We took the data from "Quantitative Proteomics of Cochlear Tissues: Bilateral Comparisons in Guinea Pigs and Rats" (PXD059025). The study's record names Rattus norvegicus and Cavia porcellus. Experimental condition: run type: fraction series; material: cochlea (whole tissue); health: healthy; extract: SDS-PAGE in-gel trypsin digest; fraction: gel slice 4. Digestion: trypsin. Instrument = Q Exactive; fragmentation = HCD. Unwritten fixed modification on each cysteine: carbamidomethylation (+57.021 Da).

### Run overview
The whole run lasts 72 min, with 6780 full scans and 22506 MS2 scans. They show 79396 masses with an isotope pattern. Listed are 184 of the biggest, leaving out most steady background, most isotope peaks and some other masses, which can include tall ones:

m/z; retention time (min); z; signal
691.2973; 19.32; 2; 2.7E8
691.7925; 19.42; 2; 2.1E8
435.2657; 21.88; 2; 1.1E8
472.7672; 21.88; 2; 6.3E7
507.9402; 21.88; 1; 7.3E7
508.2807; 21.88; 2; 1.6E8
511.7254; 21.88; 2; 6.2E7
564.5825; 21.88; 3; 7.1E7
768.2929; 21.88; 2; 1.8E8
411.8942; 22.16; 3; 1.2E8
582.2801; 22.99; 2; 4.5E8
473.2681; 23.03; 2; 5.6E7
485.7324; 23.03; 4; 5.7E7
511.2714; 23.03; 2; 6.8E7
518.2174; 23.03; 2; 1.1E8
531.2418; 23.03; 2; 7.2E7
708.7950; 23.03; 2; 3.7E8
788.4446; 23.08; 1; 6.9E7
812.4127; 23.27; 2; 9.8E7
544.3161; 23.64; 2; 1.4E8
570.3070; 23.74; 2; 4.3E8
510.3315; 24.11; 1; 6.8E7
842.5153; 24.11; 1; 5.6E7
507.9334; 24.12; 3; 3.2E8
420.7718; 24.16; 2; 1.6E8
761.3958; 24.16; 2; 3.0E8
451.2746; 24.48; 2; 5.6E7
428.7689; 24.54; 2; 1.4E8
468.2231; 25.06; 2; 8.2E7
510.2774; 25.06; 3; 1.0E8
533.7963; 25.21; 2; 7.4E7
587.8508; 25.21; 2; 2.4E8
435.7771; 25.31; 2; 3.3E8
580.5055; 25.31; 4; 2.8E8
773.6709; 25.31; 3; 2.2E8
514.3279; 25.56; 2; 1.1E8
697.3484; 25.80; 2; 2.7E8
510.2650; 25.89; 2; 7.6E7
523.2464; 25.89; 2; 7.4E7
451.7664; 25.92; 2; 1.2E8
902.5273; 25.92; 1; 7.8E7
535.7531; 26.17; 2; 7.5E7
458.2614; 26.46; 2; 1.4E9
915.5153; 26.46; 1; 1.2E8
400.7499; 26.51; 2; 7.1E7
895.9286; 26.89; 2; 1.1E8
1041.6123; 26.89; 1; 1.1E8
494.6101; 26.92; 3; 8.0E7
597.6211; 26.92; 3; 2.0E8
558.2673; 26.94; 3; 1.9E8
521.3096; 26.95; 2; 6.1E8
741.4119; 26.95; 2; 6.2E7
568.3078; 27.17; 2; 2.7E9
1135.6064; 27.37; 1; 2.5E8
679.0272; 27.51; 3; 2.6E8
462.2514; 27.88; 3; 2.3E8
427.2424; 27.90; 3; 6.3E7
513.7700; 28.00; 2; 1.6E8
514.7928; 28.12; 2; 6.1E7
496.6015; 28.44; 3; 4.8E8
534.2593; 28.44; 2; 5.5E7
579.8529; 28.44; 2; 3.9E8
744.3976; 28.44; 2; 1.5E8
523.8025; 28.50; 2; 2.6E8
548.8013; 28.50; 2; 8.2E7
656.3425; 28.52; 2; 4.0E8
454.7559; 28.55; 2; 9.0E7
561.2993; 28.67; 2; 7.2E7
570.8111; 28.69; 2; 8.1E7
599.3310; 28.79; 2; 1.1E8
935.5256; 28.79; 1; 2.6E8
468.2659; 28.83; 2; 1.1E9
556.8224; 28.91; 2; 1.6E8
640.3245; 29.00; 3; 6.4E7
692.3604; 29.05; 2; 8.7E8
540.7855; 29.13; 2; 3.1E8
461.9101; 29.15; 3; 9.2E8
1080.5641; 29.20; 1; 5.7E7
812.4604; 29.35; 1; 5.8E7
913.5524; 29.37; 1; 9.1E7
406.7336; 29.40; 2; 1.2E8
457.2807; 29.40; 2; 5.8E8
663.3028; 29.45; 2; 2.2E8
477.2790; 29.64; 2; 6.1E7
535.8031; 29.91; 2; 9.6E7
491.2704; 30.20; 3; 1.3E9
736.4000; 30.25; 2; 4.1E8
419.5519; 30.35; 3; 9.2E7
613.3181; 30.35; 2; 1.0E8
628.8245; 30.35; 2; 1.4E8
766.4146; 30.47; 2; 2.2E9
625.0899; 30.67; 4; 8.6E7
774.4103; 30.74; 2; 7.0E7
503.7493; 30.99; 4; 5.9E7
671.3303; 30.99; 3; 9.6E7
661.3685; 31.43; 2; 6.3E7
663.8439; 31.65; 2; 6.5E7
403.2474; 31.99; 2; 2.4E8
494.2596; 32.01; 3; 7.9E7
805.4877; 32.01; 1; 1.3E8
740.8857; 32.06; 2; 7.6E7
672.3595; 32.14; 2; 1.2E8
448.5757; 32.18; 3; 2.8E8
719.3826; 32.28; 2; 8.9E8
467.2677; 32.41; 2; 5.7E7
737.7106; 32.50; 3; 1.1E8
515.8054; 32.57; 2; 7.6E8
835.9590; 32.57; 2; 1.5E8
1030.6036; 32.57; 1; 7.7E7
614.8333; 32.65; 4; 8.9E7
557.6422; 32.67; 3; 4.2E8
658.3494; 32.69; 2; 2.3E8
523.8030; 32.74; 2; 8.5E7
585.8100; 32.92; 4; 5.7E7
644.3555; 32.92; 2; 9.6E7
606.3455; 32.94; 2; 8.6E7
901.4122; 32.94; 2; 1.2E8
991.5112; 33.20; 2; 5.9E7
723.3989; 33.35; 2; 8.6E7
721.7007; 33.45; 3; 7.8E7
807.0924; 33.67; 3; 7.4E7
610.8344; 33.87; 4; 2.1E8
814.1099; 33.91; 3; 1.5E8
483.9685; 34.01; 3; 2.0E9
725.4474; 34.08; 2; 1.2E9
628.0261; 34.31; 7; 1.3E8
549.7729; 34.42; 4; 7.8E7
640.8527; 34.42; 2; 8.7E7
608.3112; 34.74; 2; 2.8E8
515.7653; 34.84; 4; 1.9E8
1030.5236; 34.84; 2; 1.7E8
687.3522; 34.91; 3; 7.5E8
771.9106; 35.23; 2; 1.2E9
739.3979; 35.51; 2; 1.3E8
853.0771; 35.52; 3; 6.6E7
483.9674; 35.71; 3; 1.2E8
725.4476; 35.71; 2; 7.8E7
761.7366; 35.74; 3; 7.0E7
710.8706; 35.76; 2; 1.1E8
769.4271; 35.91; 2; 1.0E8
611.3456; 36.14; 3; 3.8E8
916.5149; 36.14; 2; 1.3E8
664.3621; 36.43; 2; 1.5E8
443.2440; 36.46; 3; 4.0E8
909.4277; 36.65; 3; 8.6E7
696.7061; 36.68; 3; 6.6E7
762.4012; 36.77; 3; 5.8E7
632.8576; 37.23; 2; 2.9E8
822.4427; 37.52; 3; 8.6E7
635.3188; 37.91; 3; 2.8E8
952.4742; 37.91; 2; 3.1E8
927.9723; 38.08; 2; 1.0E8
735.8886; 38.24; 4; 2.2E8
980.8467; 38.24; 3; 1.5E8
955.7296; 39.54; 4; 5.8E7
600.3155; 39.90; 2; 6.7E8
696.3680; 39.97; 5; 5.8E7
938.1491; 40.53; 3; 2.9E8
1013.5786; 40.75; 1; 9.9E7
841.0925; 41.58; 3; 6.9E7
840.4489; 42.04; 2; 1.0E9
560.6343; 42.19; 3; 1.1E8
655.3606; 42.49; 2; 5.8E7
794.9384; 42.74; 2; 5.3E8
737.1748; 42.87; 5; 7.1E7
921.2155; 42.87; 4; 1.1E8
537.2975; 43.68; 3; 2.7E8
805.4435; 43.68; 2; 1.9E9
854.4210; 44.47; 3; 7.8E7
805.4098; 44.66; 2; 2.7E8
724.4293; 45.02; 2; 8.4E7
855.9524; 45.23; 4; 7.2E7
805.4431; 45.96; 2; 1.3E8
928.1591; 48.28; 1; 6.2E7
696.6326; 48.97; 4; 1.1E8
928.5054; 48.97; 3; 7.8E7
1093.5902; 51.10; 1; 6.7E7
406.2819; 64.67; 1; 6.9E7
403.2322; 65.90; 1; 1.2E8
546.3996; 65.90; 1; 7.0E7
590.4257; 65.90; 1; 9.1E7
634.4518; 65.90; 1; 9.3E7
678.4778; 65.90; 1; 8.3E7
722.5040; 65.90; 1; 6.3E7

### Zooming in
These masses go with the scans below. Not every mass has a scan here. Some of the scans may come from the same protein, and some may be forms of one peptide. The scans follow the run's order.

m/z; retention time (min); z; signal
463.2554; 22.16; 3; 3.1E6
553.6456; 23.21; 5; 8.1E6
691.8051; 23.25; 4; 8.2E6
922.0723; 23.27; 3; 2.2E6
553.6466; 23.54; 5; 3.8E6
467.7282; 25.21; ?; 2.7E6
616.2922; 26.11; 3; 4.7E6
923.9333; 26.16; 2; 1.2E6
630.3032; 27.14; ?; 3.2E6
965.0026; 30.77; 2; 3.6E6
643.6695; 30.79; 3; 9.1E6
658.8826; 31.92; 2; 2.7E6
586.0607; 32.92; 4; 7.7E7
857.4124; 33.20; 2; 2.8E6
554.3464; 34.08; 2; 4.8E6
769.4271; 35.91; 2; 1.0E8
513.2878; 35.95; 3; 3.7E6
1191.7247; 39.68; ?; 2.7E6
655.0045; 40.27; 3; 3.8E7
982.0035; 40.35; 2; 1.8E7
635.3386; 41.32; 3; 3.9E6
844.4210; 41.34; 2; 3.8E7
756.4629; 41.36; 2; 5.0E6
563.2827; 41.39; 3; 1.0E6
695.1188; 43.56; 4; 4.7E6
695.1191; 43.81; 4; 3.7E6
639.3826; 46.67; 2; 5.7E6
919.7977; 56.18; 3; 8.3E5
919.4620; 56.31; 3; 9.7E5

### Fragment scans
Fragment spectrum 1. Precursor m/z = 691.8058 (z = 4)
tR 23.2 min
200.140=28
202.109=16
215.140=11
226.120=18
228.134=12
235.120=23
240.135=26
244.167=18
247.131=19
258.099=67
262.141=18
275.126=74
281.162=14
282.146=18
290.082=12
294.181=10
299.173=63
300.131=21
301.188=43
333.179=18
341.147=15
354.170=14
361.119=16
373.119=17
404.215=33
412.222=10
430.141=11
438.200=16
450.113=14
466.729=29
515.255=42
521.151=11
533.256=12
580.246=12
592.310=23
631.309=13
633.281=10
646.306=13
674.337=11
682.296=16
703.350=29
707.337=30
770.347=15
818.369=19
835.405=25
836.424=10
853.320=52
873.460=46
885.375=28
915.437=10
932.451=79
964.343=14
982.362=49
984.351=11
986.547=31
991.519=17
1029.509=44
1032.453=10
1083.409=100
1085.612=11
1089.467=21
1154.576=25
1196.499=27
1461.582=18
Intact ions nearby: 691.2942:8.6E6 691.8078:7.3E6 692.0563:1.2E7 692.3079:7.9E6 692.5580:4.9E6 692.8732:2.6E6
Peptide call: HHPHGHGFHDFGPCDPPQDYQGPK (0.90)
Annotated peaks:
mz,ion
244.167,y(2)
301.188,y(3)
592.310,y(5)
707.337,y(6)
354.170,y(6)(2+)
835.405,y(7)
932.451,y(8)
466.729,y(8)(2+)
1029.509,y(9)
515.255,y(9)(2+)
275.126,b(2)
580.246,b(10)(2+)
682.296,b(12)(2+)
412.222,y(4)-NH3
818.369,y(7)-NH3
247.131,a(2)
341.147,internal PQD
373.119,internal PCD
430.141,internal GPCD
438.200,internal DPPQ

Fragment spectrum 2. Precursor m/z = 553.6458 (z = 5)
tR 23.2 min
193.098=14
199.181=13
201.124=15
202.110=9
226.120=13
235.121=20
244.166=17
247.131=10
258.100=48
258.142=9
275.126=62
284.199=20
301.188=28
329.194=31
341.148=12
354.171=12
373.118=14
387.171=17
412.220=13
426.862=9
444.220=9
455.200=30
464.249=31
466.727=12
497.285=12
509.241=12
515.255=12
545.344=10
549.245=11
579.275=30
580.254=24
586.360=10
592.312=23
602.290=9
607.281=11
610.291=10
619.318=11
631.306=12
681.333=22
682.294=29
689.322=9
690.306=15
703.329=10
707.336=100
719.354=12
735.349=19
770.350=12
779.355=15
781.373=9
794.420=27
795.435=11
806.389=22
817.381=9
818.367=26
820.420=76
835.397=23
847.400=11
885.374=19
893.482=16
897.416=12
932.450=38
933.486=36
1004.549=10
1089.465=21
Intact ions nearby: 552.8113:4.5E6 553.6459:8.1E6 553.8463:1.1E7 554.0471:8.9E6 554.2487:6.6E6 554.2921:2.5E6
The same neutral mass as scan 1, at another charge and at about the same time. The peaks in common include scan 1's y(3), y(5), y(6), y(6)(2+), y(7), y(8), y(8)(2+) and y(9)(2+).
Peptide call: HHPHGHGFHDFGPCDPPQDYQGPK (0.99)
Annotated peaks:
mz,ion
244.166,y(2)
301.188,y(3)
592.312,y(5)
707.336,y(6)
354.171,y(6)(2+)
835.397,y(7)
932.450,y(8)
466.727,y(8)(2+)
515.255,y(9)(2+)
275.126,b(2)
509.241,b(4)
580.254,b(10)(2+)
387.171,b(10)(3+)
682.294,b(12)(2+)
455.200,b(12)(3+)
412.220,y(4)-NH3
689.322,y(6)-H2O
690.306,y(6)-NH3
817.381,y(7)-H2O
818.367,y(7)-NH3
247.131,a(2)
226.120,internal PQ
235.121,internal HP
341.148,internal PQD
373.118,internal PCD

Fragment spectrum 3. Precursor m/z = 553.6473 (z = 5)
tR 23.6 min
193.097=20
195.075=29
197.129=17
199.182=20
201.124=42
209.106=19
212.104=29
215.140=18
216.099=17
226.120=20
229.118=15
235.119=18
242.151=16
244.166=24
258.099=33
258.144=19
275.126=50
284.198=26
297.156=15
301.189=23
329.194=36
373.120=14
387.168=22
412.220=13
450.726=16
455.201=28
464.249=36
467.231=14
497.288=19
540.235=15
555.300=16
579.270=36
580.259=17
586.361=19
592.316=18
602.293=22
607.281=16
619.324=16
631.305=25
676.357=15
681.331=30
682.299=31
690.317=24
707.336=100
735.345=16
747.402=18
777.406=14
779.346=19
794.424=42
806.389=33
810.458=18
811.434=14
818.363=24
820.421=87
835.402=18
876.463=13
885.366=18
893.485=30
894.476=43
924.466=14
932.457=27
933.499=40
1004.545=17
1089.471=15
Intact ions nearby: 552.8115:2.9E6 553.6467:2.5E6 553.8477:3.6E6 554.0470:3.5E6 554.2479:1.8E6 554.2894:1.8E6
The same neutral mass as scan 1, in a different charge state and at about the same time. The peaks in common include scan 1's b(10)(2+), b(12)(2+), y(2), y(3), y(5), y(6), y(7) and y(8).
Peptide call: HHPHGHGFHDFGPCDPPQDYQGPK (0.90)
Annotated peaks:
mz,ion
244.166,y(2)
301.189,y(3)
592.316,y(5)
707.336,y(6)
835.402,y(7)
932.457,y(8)
275.126,b(2)
580.259,b(10)(2+)
387.168,b(10)(3+)
682.299,b(12)(2+)
455.201,b(12)(3+)
412.220,y(4)-NH3
690.317,y(6)-NH3
818.363,y(7)-NH3
373.120,internal PCD

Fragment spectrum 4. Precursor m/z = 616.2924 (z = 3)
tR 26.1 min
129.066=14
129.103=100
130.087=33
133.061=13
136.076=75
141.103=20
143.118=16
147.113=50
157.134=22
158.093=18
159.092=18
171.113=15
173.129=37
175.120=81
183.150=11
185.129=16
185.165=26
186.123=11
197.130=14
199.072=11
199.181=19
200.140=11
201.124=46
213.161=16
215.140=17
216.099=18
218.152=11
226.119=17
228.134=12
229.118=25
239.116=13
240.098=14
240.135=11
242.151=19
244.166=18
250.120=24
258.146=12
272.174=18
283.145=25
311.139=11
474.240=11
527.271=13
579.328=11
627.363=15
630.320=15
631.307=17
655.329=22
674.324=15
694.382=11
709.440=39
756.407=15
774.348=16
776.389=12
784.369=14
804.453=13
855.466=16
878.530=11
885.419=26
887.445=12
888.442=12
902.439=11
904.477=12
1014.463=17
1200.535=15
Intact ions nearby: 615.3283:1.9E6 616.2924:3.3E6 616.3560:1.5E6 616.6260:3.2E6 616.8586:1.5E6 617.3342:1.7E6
Peptide call: NYQQIWETEGAHSQR (0.99)
Annotated peaks:
mz,ion
175.120,y(1)
527.271,y(4)
655.329,y(6)
784.369,y(7)
885.419,y(8)
1014.463,y(9)
1200.535,y(10)
158.093,y(1)-NH3
250.120,a(2)
136.076,immonium Y
159.092,immonium W

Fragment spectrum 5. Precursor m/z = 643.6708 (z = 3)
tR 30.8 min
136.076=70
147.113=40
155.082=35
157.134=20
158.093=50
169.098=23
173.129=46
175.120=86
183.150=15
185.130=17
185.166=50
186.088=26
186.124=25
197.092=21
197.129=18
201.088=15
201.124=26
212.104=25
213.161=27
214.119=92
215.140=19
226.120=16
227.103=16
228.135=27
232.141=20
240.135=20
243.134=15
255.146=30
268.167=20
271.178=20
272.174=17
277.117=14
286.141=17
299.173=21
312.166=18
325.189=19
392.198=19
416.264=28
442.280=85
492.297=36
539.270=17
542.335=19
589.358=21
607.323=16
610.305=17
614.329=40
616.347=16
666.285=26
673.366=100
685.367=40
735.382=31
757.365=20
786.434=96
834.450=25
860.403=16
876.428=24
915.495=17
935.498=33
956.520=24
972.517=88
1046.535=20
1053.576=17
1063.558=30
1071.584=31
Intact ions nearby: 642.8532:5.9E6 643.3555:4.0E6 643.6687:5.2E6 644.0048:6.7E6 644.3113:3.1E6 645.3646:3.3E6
Peptide call: SPQDHTPLPGITAGDIGPR (0.90)
Annotated peaks:
mz,ion
175.120,y(1)
272.174,y(2)
442.280,y(4)
614.329,y(6)
685.367,y(7)
956.520,y(10)
1053.576,y(11)
666.285,b(6)
876.428,b(8)
158.093,y(1)-NH3
255.146,y(2)-NH3
312.166,y(3)-NH3
268.167,internal LPG
286.141,internal GDI

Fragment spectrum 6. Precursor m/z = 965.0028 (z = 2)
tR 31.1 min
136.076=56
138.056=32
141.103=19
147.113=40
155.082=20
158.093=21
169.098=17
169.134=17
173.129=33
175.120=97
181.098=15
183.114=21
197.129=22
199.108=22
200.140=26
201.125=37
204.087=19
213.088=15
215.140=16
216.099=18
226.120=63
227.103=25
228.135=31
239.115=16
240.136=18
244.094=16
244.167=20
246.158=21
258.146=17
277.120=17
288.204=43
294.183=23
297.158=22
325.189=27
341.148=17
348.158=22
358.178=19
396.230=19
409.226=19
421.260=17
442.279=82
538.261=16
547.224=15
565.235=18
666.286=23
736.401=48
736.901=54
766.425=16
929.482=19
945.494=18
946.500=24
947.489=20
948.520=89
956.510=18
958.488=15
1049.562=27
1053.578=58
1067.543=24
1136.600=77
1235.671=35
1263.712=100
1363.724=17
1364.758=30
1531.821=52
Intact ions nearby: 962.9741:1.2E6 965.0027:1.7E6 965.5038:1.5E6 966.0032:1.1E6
The same neutral mass as scan 5, at another charge and at about the same time. Recurring here: scan 5's b(6), y(1), y(4) and y(11).
Peptide call: SPQDHTPLPGITAGDIGPR (0.90)
Annotated peaks:
mz,ion
175.120,y(1)
442.279,y(4)
1053.578,y(11)
1263.712,y(13)
1364.758,y(14)
565.235,b(5)
666.286,b(6)
158.093,y(1)-NH3
547.224,b(5)-H2O
244.094,internal AGD
341.148,internal PQD

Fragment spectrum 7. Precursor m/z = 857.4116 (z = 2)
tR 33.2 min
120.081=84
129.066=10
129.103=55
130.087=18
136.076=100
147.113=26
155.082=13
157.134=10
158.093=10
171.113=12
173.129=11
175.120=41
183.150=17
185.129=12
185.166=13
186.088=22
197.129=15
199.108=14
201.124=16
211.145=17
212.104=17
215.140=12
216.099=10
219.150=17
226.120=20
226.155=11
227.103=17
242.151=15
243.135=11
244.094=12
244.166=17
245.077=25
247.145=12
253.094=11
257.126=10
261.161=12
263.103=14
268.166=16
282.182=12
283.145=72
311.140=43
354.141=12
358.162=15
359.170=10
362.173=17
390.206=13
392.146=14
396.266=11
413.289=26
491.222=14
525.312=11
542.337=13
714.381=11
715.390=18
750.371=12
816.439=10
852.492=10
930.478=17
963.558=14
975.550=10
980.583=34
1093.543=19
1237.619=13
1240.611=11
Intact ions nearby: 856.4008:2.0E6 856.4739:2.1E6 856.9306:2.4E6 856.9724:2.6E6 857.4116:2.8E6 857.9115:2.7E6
Peptide call: YFYFYNTGLQNQR (0.99)
Annotated peaks:
mz,ion
175.120,y(1)
715.390,y(6)
816.439,y(7)
930.478,y(8)
1093.543,y(9)
1240.611,y(10)
311.140,b(2)
158.093,y(1)-NH3
283.145,a(2)
120.081,immonium F
136.076,immonium Y

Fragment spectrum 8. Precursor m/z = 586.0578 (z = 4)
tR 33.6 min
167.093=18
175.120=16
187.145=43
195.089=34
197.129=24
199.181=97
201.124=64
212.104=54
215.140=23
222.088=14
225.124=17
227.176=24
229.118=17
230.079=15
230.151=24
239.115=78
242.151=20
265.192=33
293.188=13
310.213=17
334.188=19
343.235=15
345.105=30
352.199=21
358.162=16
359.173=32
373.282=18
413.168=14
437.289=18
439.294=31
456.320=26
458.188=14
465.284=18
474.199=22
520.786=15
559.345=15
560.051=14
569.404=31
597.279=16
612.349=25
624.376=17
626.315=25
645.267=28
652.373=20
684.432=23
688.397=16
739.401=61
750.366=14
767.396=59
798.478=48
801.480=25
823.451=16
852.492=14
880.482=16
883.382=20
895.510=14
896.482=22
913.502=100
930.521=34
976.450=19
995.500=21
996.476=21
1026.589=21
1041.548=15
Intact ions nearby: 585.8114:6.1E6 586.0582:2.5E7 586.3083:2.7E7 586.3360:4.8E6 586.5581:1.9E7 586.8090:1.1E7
Peptide call: unidentified

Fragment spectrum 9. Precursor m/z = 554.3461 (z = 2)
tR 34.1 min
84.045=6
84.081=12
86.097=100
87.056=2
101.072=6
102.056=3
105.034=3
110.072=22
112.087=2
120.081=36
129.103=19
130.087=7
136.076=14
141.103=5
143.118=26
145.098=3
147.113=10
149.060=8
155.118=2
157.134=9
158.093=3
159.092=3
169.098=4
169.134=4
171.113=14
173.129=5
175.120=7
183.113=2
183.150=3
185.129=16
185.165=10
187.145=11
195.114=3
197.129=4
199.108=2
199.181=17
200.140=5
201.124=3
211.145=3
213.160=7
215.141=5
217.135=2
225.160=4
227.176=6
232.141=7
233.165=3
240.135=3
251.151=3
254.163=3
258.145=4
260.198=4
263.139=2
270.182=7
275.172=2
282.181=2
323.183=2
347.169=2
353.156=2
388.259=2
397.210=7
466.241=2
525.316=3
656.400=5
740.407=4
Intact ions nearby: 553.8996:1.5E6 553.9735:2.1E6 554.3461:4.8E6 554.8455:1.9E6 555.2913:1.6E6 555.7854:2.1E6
Peptide call: IAVPAPLADLK (0.90)
Annotated peaks:
mz,ion
147.113,y(1)
260.198,y(2)
656.400,y(6)
185.129,b(2)
129.103,y(1)-H2O
130.087,y(1)-NH3
157.134,a(2)
282.181,internal APL
397.210,internal PLAD
84.081,immonium K-NH3
86.097,immonium L/I

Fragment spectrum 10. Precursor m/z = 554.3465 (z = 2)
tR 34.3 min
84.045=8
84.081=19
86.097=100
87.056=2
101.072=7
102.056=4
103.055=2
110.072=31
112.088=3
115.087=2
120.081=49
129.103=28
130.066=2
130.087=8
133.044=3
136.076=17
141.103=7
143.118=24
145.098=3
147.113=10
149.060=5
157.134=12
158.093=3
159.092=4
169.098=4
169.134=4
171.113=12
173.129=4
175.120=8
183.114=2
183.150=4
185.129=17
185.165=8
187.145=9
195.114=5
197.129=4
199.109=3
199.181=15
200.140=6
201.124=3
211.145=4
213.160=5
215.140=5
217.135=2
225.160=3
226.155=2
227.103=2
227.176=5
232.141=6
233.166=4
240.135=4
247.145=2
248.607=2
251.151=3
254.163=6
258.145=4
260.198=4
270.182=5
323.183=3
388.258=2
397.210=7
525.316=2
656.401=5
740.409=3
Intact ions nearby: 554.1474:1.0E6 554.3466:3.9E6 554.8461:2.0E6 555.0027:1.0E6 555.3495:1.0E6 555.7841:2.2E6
The same precursor as scan 9 and at about the same time. Shared peaks include scan 9's b(2), y(1), y(2) and y(6).
Peptide call: IAVPAPLADLK (0.90)
Annotated peaks:
mz,ion
147.113,y(1)
260.198,y(2)
656.401,y(6)
185.129,b(2)
129.103,y(1)-H2O
130.087,y(1)-NH3
157.134,a(2)
397.210,internal PLAD
84.081,immonium K-NH3
86.097,immonium L/I

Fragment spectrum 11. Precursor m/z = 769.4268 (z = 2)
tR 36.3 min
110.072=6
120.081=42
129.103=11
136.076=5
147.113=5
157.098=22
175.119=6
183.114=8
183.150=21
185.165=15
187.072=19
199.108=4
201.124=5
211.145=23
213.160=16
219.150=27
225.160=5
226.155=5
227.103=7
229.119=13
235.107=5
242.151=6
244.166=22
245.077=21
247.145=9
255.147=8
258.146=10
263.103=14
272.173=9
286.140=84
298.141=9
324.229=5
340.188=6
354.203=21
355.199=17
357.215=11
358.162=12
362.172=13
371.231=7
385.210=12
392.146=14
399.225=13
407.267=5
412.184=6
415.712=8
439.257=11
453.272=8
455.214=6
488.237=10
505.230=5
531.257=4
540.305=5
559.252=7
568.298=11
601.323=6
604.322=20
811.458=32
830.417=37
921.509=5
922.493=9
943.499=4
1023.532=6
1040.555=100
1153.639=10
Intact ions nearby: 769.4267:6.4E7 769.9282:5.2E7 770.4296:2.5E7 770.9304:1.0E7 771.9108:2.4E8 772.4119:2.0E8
Peptide call: VGEVLPLPEANFPR (0.99)
Annotated peaks:
mz,ion
175.119,y(1)
272.173,y(2)
604.322,y(5)
830.417,y(7)
415.712,y(7)(2+)
943.499,y(8)
1040.555,y(9)
1153.639,y(10)
157.098,b(2)
286.140,b(3)
385.210,b(4)
255.147,y(2)-NH3
1023.532,y(9)-NH3
129.103,a(2)
258.146,a(3)
357.215,a(4)
183.150,internal LP-CO
185.165,internal VL-CO
187.072,internal GE
199.108,internal PE-CO
201.124,internal EV-CO
211.145,internal LP
213.160,internal VL
227.103,internal PE
229.119,internal EV
298.141,internal PEA
324.229,internal LPL
340.188,internal LPE
399.225,internal GEVL
412.184,internal PEAN
439.257,internal EVLP
559.252,internal PEANF
120.081,immonium F

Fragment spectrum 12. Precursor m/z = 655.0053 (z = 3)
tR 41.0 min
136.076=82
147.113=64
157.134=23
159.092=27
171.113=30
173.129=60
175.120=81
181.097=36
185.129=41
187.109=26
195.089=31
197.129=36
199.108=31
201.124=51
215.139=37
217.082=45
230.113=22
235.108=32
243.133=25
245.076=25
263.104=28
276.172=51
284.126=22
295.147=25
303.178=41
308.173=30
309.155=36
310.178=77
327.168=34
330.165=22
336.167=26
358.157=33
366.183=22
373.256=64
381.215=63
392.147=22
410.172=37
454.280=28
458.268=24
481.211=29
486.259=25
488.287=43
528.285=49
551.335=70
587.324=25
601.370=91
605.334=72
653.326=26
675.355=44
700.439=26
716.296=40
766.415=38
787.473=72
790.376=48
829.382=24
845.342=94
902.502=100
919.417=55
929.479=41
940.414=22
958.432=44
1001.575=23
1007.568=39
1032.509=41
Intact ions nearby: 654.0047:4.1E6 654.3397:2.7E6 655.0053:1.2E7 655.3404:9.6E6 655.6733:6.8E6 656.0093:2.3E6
Peptide call: FKSELPTQLEDFFAYK (0.99)
Annotated peaks:
mz,ion
147.113,y(1)
310.178,y(2)
381.215,y(3)
528.285,y(4)
675.355,y(5)
790.376,y(6)
919.417,y(7)
1032.509,y(8)
276.172,b(2)
605.334,b(5)
587.324,b(5)-H2O
309.155,internal PTQ-H2O
327.168,internal PTQ
330.165,internal SEL
366.183,internal FFA
392.147,internal EDF
410.172,internal DFF
481.211,internal DFFA
136.076,immonium Y

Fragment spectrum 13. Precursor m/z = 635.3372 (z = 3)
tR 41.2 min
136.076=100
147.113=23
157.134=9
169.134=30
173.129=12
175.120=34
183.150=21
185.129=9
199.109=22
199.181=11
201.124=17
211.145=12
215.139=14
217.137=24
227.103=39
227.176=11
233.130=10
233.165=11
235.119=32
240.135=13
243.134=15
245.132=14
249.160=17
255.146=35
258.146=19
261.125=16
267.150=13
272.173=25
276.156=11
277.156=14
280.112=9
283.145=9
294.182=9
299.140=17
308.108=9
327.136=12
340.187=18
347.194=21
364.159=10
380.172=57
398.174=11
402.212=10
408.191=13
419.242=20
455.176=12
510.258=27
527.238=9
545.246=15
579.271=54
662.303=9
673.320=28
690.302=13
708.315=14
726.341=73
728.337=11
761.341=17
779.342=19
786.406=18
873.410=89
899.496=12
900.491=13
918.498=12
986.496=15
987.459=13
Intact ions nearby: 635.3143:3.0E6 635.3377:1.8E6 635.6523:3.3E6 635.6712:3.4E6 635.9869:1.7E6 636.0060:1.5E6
Peptide call: LKEPISSYIFFCFPR (0.99)
Annotated peaks:
mz,ion
175.120,y(1)
272.173,y(2)
419.242,y(3)
579.271,y(4)
726.341,y(5)
873.410,y(6)
986.496,y(7)
918.498,b(8)
255.146,y(2)-NH3
402.212,y(3)-NH3
900.491,b(8)-H2O
340.187,internal EPI
455.176,internal FFC
136.076,immonium Y
Probable second peptide in the scan: HPYFYAPELLYYAEK [z=3] - y(1) 147.113, b(2) 235.119, y(2) 276.156, y(3) 347.194, y(4) 510.258, y(5) 673.320, b(5) 708.315, y(6) 786.406, y(7) 899.496

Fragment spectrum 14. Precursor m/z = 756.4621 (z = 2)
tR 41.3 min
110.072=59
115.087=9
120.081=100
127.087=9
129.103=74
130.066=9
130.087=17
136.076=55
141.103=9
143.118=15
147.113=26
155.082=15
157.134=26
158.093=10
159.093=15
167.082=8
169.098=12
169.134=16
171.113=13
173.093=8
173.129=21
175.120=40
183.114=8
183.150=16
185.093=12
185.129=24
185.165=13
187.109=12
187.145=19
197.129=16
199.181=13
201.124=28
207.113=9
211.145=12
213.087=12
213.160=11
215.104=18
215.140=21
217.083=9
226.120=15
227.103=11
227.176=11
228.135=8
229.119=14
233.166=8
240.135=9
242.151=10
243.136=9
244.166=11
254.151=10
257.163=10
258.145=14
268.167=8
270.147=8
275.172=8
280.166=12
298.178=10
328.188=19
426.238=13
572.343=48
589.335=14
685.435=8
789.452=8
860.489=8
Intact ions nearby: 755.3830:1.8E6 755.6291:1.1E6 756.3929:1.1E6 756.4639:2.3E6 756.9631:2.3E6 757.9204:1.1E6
Peptide call: VDILTSVVLPSLQK (0.90)
Annotated peaks:
mz,ion
147.113,y(1)
275.172,y(2)
572.343,y(5)
215.104,b(2)
328.188,b(3)
129.103,y(1)-H2O
130.087,y(1)-NH3
257.163,y(2)-H2O
258.145,y(2)-NH3
187.109,a(2)

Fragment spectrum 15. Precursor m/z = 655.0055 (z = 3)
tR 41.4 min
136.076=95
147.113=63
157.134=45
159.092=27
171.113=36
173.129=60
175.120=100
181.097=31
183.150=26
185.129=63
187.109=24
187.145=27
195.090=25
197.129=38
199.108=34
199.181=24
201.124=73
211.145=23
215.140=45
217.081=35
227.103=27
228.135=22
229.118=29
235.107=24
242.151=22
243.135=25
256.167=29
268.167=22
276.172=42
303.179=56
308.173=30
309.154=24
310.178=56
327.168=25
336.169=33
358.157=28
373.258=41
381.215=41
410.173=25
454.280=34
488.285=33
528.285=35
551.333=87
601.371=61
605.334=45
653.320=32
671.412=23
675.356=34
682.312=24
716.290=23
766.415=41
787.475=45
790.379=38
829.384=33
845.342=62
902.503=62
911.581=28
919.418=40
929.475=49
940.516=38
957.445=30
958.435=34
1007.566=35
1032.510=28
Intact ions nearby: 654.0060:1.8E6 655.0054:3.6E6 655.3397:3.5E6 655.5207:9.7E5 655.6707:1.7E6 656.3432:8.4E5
The same precursor as scan 12 and at about the same time. Shared peaks include that scan's y(1), y(2), y(3), y(4), y(5), y(6), y(7) and y(8).
Peptide call: FKSELPTQLEDFFAYK (0.99)
Annotated peaks:
mz,ion
147.113,y(1)
310.178,y(2)
381.215,y(3)
528.285,y(4)
675.356,y(5)
790.379,y(6)
919.418,y(7)
1032.510,y(8)
276.172,b(2)
605.334,b(5)
327.168,internal PTQ
410.173,internal DFF
136.076,immonium Y

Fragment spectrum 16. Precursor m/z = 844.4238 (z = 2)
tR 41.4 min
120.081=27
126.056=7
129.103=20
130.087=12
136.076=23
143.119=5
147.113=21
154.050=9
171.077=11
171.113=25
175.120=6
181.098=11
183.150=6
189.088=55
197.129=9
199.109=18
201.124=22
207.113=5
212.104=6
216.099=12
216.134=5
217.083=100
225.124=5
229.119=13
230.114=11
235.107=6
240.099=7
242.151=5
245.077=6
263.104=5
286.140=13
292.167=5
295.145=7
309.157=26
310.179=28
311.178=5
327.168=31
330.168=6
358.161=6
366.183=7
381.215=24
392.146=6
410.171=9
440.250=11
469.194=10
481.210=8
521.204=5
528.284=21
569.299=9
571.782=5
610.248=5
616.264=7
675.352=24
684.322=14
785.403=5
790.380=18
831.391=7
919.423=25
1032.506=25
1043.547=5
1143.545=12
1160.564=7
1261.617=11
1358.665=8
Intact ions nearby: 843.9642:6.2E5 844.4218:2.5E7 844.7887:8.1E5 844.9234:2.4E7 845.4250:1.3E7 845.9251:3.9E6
Relative to scan 12, the neutral mass is about 275.16 Da lighter. Recurring here: that scan's y(1), y(2), y(3), y(4), y(5), y(6), y(7) and y(8). Moved by the same mass: scan 12's b(5) to 330.168 (b(3) here).
Peptide call: SELPTQLEDFFAYK (0.99)
Annotated peaks:
mz,ion
147.113,y(1)
310.179,y(2)
381.215,y(3)
528.284,y(4)
675.352,y(5)
790.380,y(6)
919.423,y(7)
1032.506,y(8)
1261.617,y(10)
1358.665,y(11)
217.083,b(2)
330.168,b(3)
129.103,y(1)-H2O
130.087,y(1)-NH3
292.167,y(2)-H2O
1143.545,y(9)-NH3
571.782,y(9)-H2O(2+)
189.088,a(2)
171.113,internal PT-CO
181.098,internal PT-H2O
199.109,internal PT
207.113,internal AY-CO
212.104,internal TQ-H2O
230.114,internal TQ
235.107,internal AY
242.151,internal QL
245.077,internal ED
263.104,internal DF
295.145,internal FF
309.157,internal PTQ-H2O
327.168,internal PTQ
358.161,internal LED
366.183,internal FFA
392.146,internal EDF
410.171,internal DFF
440.250,internal LPTQ
481.210,internal DFFA
569.299,internal PTQLE
684.322,internal PTQLED
120.081,immonium F
136.076,immonium Y

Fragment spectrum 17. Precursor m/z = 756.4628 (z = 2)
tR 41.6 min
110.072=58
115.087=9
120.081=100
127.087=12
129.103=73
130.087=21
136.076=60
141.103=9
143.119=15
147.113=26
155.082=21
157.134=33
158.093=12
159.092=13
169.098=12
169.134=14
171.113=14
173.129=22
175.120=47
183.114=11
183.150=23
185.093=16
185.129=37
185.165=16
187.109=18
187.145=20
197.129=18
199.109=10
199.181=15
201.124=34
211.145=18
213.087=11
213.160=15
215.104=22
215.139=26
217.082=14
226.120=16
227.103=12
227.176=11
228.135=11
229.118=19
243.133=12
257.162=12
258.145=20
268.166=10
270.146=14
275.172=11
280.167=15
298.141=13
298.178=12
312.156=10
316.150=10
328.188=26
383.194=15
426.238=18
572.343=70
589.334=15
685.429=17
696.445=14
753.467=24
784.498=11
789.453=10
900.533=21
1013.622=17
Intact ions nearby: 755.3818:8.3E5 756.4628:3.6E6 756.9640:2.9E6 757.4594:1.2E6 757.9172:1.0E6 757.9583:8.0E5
The same precursor as scan 14 and at about the same time. The peaks in common include that scan's b(2), b(3), y(1), y(2) and y(5).
Peptide call: VDILTSVVLPSLQK (0.99)
Annotated peaks:
mz,ion
147.113,y(1)
275.172,y(2)
572.343,y(5)
685.429,y(6)
784.498,y(7)
215.104,b(2)
328.188,b(3)
129.103,y(1)-H2O
130.087,y(1)-NH3
257.162,y(2)-H2O
258.145,y(2)-NH3
187.109,a(2)

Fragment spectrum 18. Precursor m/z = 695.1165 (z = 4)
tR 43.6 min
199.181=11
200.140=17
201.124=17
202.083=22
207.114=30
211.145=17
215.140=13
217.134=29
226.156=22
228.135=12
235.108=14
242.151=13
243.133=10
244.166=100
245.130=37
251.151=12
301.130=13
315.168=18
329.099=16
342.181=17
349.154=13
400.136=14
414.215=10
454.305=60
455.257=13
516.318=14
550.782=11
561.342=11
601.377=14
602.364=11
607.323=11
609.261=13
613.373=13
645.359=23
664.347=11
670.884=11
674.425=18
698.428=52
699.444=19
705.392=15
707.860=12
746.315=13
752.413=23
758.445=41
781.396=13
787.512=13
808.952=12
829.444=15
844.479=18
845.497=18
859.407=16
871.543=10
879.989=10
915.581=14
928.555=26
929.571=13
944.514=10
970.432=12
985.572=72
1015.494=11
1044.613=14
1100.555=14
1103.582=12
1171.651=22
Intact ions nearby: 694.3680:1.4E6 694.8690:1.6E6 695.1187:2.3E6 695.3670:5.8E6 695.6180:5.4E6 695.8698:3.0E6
Peptide call: FSNLLQLHLEHNDLEEFPFPLPK (0.90)
Annotated peaks:
mz,ion
244.166,y(2)
454.305,y(4)
601.377,y(5)
698.428,y(6)
845.497,y(7)
1103.582,y(9)
235.108,b(2)
349.154,b(3)
781.396,b(13)(2+)
226.156,y(2)-H2O
207.114,a(2)
315.168,internal SNL
342.181,internal PFP

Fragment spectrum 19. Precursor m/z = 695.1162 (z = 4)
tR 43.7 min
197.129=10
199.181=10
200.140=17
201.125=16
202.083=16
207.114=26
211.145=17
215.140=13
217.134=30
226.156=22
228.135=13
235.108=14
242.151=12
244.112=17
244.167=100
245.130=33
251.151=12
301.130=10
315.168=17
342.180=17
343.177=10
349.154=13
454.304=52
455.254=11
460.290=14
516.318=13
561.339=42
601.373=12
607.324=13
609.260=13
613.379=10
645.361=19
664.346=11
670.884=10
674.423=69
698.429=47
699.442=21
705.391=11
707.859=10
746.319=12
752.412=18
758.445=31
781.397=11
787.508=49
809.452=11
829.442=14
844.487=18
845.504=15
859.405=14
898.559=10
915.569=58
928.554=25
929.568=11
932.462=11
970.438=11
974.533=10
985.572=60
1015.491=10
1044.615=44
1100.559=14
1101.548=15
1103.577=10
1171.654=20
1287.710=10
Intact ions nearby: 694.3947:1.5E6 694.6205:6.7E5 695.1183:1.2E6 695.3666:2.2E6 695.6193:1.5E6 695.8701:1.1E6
Same precursor as scan 18 and at about the same time. The peaks in common include that scan's b(3), b(13)(2+), y(2), y(4), y(5), y(6), y(7) and y(9).
Peptide call: FSNLLQLHLEHNDLEEFPFPLPK (0.90)
Annotated peaks:
mz,ion
244.167,y(2)
454.304,y(4)
601.373,y(5)
698.429,y(6)
845.504,y(7)
974.533,y(8)
1103.577,y(9)
235.108,b(2)
349.154,b(3)
781.397,b(13)(2+)
226.156,y(2)-H2O
207.114,a(2)
315.168,internal SNL
342.180,internal PFP

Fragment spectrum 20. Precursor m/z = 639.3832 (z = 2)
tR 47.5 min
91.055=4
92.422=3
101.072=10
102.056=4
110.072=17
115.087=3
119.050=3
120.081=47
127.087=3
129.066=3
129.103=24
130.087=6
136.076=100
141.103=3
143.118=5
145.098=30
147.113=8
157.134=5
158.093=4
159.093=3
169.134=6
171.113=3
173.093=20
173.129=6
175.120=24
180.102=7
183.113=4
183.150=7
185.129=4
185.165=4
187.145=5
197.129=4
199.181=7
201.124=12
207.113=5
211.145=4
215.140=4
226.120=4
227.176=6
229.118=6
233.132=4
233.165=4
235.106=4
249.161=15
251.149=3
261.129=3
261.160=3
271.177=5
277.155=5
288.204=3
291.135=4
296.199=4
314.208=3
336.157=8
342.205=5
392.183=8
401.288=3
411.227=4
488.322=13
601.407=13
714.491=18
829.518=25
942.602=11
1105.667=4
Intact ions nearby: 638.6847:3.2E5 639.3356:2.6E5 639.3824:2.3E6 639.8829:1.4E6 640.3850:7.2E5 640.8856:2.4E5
Peptide call: TAYLDLLSLIR (0.99)
Annotated peaks:
mz,ion
175.120,y(1)
288.204,y(2)
401.288,y(3)
488.322,y(4)
601.407,y(5)
714.491,y(6)
829.518,y(7)
942.602,y(8)
1105.667,y(9)
173.093,b(2)
336.157,b(3)
158.093,y(1)-NH3
271.177,y(2)-NH3
145.098,a(2)
173.129,internal LS-CO
183.113,internal LS-H2O
199.181,internal LL-CO
201.124,internal LS
227.176,internal LL
229.118,internal LD
249.161,internal YL-CO
277.155,internal YL
296.199,internal LLS-H2O
314.208,internal LLS
342.205,internal LDL
392.183,internal YLD
136.076,immonium Y

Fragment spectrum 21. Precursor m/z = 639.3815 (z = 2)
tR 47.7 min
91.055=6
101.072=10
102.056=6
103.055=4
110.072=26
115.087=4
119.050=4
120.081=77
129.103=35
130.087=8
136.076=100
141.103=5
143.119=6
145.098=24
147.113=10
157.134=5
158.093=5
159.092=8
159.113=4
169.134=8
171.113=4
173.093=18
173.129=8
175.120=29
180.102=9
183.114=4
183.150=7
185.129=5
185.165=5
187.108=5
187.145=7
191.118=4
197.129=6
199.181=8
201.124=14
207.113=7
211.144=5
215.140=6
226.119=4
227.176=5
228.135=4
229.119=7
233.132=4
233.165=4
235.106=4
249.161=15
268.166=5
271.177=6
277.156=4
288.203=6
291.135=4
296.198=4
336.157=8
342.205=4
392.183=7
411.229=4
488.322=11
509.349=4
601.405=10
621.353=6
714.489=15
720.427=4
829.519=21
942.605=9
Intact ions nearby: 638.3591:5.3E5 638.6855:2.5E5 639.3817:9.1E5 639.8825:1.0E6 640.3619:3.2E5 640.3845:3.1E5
Same precursor as scan 20 and at about the same time. The peaks in common include that scan's b(3), y(1), y(2), y(4), y(5), y(6), y(7) and y(8).
Peptide call: TAYLDLLSLIR (0.99)
Annotated peaks:
mz,ion
175.120,y(1)
288.203,y(2)
488.322,y(4)
601.405,y(5)
714.489,y(6)
829.519,y(7)
942.605,y(8)
173.093,b(2)
336.157,b(3)
158.093,y(1)-NH3
271.177,y(2)-NH3
145.098,a(2)
342.205,internal LDL
392.183,internal YLD
136.076,immonium Y

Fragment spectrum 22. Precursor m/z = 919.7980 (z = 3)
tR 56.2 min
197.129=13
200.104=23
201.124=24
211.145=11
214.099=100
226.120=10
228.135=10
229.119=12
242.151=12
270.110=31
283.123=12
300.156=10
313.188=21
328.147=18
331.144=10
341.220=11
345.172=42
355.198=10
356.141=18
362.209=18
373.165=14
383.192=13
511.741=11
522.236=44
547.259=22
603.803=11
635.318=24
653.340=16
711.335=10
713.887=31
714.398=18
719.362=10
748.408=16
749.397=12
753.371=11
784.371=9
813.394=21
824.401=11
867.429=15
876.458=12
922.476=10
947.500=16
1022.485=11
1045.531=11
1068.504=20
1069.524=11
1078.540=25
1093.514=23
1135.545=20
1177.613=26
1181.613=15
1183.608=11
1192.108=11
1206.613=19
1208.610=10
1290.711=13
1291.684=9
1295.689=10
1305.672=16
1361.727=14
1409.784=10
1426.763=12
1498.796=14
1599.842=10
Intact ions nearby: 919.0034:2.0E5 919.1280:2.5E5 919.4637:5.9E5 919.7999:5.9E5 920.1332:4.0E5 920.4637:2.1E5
Peptide call: WWPGDLGCLATHAIVMAQLICSGAK with an M+2 precursor (0.99)
Annotated peaks:
mz,ion
362.209,y(4)
522.236,y(5)
635.318,y(6)
748.408,y(7)
876.458,y(8)
947.500,y(9)
1078.540,y(10)
1177.613,y(11)
1290.711,y(12)
1361.727,y(13)
1498.796,y(14)
1599.842,y(15)
1192.108,y(23)(2+)
373.165,b(2)
201.124,y(2)-NH3
1183.608,y(23)-NH3(2+)
345.172,a(2)
270.110,internal PGD
313.188,internal AQL
331.144,internal LGC
383.192,internal PGDL

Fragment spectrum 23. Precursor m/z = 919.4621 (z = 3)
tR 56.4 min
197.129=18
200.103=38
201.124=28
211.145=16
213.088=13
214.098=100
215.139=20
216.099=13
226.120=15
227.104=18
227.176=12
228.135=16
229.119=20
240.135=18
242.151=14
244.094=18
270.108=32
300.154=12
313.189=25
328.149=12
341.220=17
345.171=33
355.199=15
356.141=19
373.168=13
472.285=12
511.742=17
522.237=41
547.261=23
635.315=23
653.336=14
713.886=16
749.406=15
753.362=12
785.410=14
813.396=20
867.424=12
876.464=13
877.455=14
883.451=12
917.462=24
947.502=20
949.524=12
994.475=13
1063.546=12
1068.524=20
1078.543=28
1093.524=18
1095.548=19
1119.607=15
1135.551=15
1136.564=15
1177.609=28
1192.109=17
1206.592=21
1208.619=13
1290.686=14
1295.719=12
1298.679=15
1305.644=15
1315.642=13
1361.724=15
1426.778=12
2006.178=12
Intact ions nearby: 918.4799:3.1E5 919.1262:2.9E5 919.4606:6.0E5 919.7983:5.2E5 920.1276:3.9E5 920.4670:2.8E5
Peptide call: WWPGDLGCLATHAIVMAQLICSGAK with an M+1 precursor (0.90)
Annotated peaks:
mz,ion
522.237,y(5)
635.315,y(6)
876.464,y(8)
947.502,y(9)
1078.543,y(10)
1177.609,y(11)
1290.686,y(12)
1361.724,y(13)
1192.109,y(23)(2+)
373.168,b(2)
201.124,y(2)-NH3
345.171,a(2)
216.099,internal SGA
270.108,internal PGD
313.189,internal AQL

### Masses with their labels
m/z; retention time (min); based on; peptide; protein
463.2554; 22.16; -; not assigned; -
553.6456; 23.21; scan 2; HHPHGHGFHDFGPCDPPQDYQGPK; HRG
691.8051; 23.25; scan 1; HHPHGHGFHDFGPCDPPQDYQGPK; HRG
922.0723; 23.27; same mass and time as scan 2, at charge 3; HHPHGHGFHDFGPCDPPQDYQGPK; HRG
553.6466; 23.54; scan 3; HHPHGHGFHDFGPCDPPQDYQGPK; HRG
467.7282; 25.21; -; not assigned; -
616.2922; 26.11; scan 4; NYQQIWETEGAHSQR; ACOX2
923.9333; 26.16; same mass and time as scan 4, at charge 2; NYQQIWETEGAHSQR; ACOX2
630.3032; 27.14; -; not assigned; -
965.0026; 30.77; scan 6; SPQDHTPLPGITAGDIGPR; ACOX2
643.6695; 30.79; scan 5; SPQDHTPLPGITAGDIGPR; ACOX2
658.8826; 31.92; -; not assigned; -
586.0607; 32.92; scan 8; not assigned; -
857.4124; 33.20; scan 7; YFYFYNTGLQNQR; PREP
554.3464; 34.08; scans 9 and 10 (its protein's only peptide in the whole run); IAVPAPLADLK; aldehyde dehydrogenase (NAD(+)) (A0A286XZF8) (rests on one peptide)
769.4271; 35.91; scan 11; VGEVLPLPEANFPR; HRG
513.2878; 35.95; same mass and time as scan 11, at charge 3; VGEVLPLPEANFPR; HRG
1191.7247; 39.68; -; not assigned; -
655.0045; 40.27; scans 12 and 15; FKSELPTQLEDFFAYK; HRG
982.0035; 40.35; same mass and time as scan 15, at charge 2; FKSELPTQLEDFFAYK; HRG
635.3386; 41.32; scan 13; LKEPISSYIFFCFPR; OMD
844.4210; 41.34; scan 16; SELPTQLEDFFAYK; HRG
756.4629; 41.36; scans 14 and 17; VDILTSVVLPSLQK; ACOX2
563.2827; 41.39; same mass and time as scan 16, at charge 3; SELPTQLEDFFAYK; HRG
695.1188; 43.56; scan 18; FSNLLQLHLEHNDLEEFPFPLPK; OMD
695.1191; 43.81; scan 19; FSNLLQLHLEHNDLEEFPFPLPK; OMD
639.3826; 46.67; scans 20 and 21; TAYLDLLSLIR; ACOX2
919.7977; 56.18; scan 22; WWPGDLGCLATHAIVMAQLICSGAK with an M+2 precursor; ACOX2
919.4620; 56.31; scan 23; WWPGDLGCLATHAIVMAQLICSGAK with an M+1 precursor; ACOX2

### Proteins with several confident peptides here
- Scans 1, 2, 3, 11, 12, 15 and 16: 4 peptides of Histidine-rich glycoprotein (HRG, H0W2U2). These scans cover residues 345-368, 405-418 and 449-464 of its 467 residues.
- Scans 4, 5, 6, 14, 17, 20, 21, 22 and 23: 5 peptides of Acyl-coenzyme A oxidase (ACOX2, H0V8F5). These scans cover residues 190-214, 226-244, 298-311, 454-468 and 607-617 of its 709 residues.
- Scans 13, 18 and 19: 2 peptides of Osteomodulin (OMD, H0UUT3). These scans cover residues 139-161 and 341-355 of its 422 residues.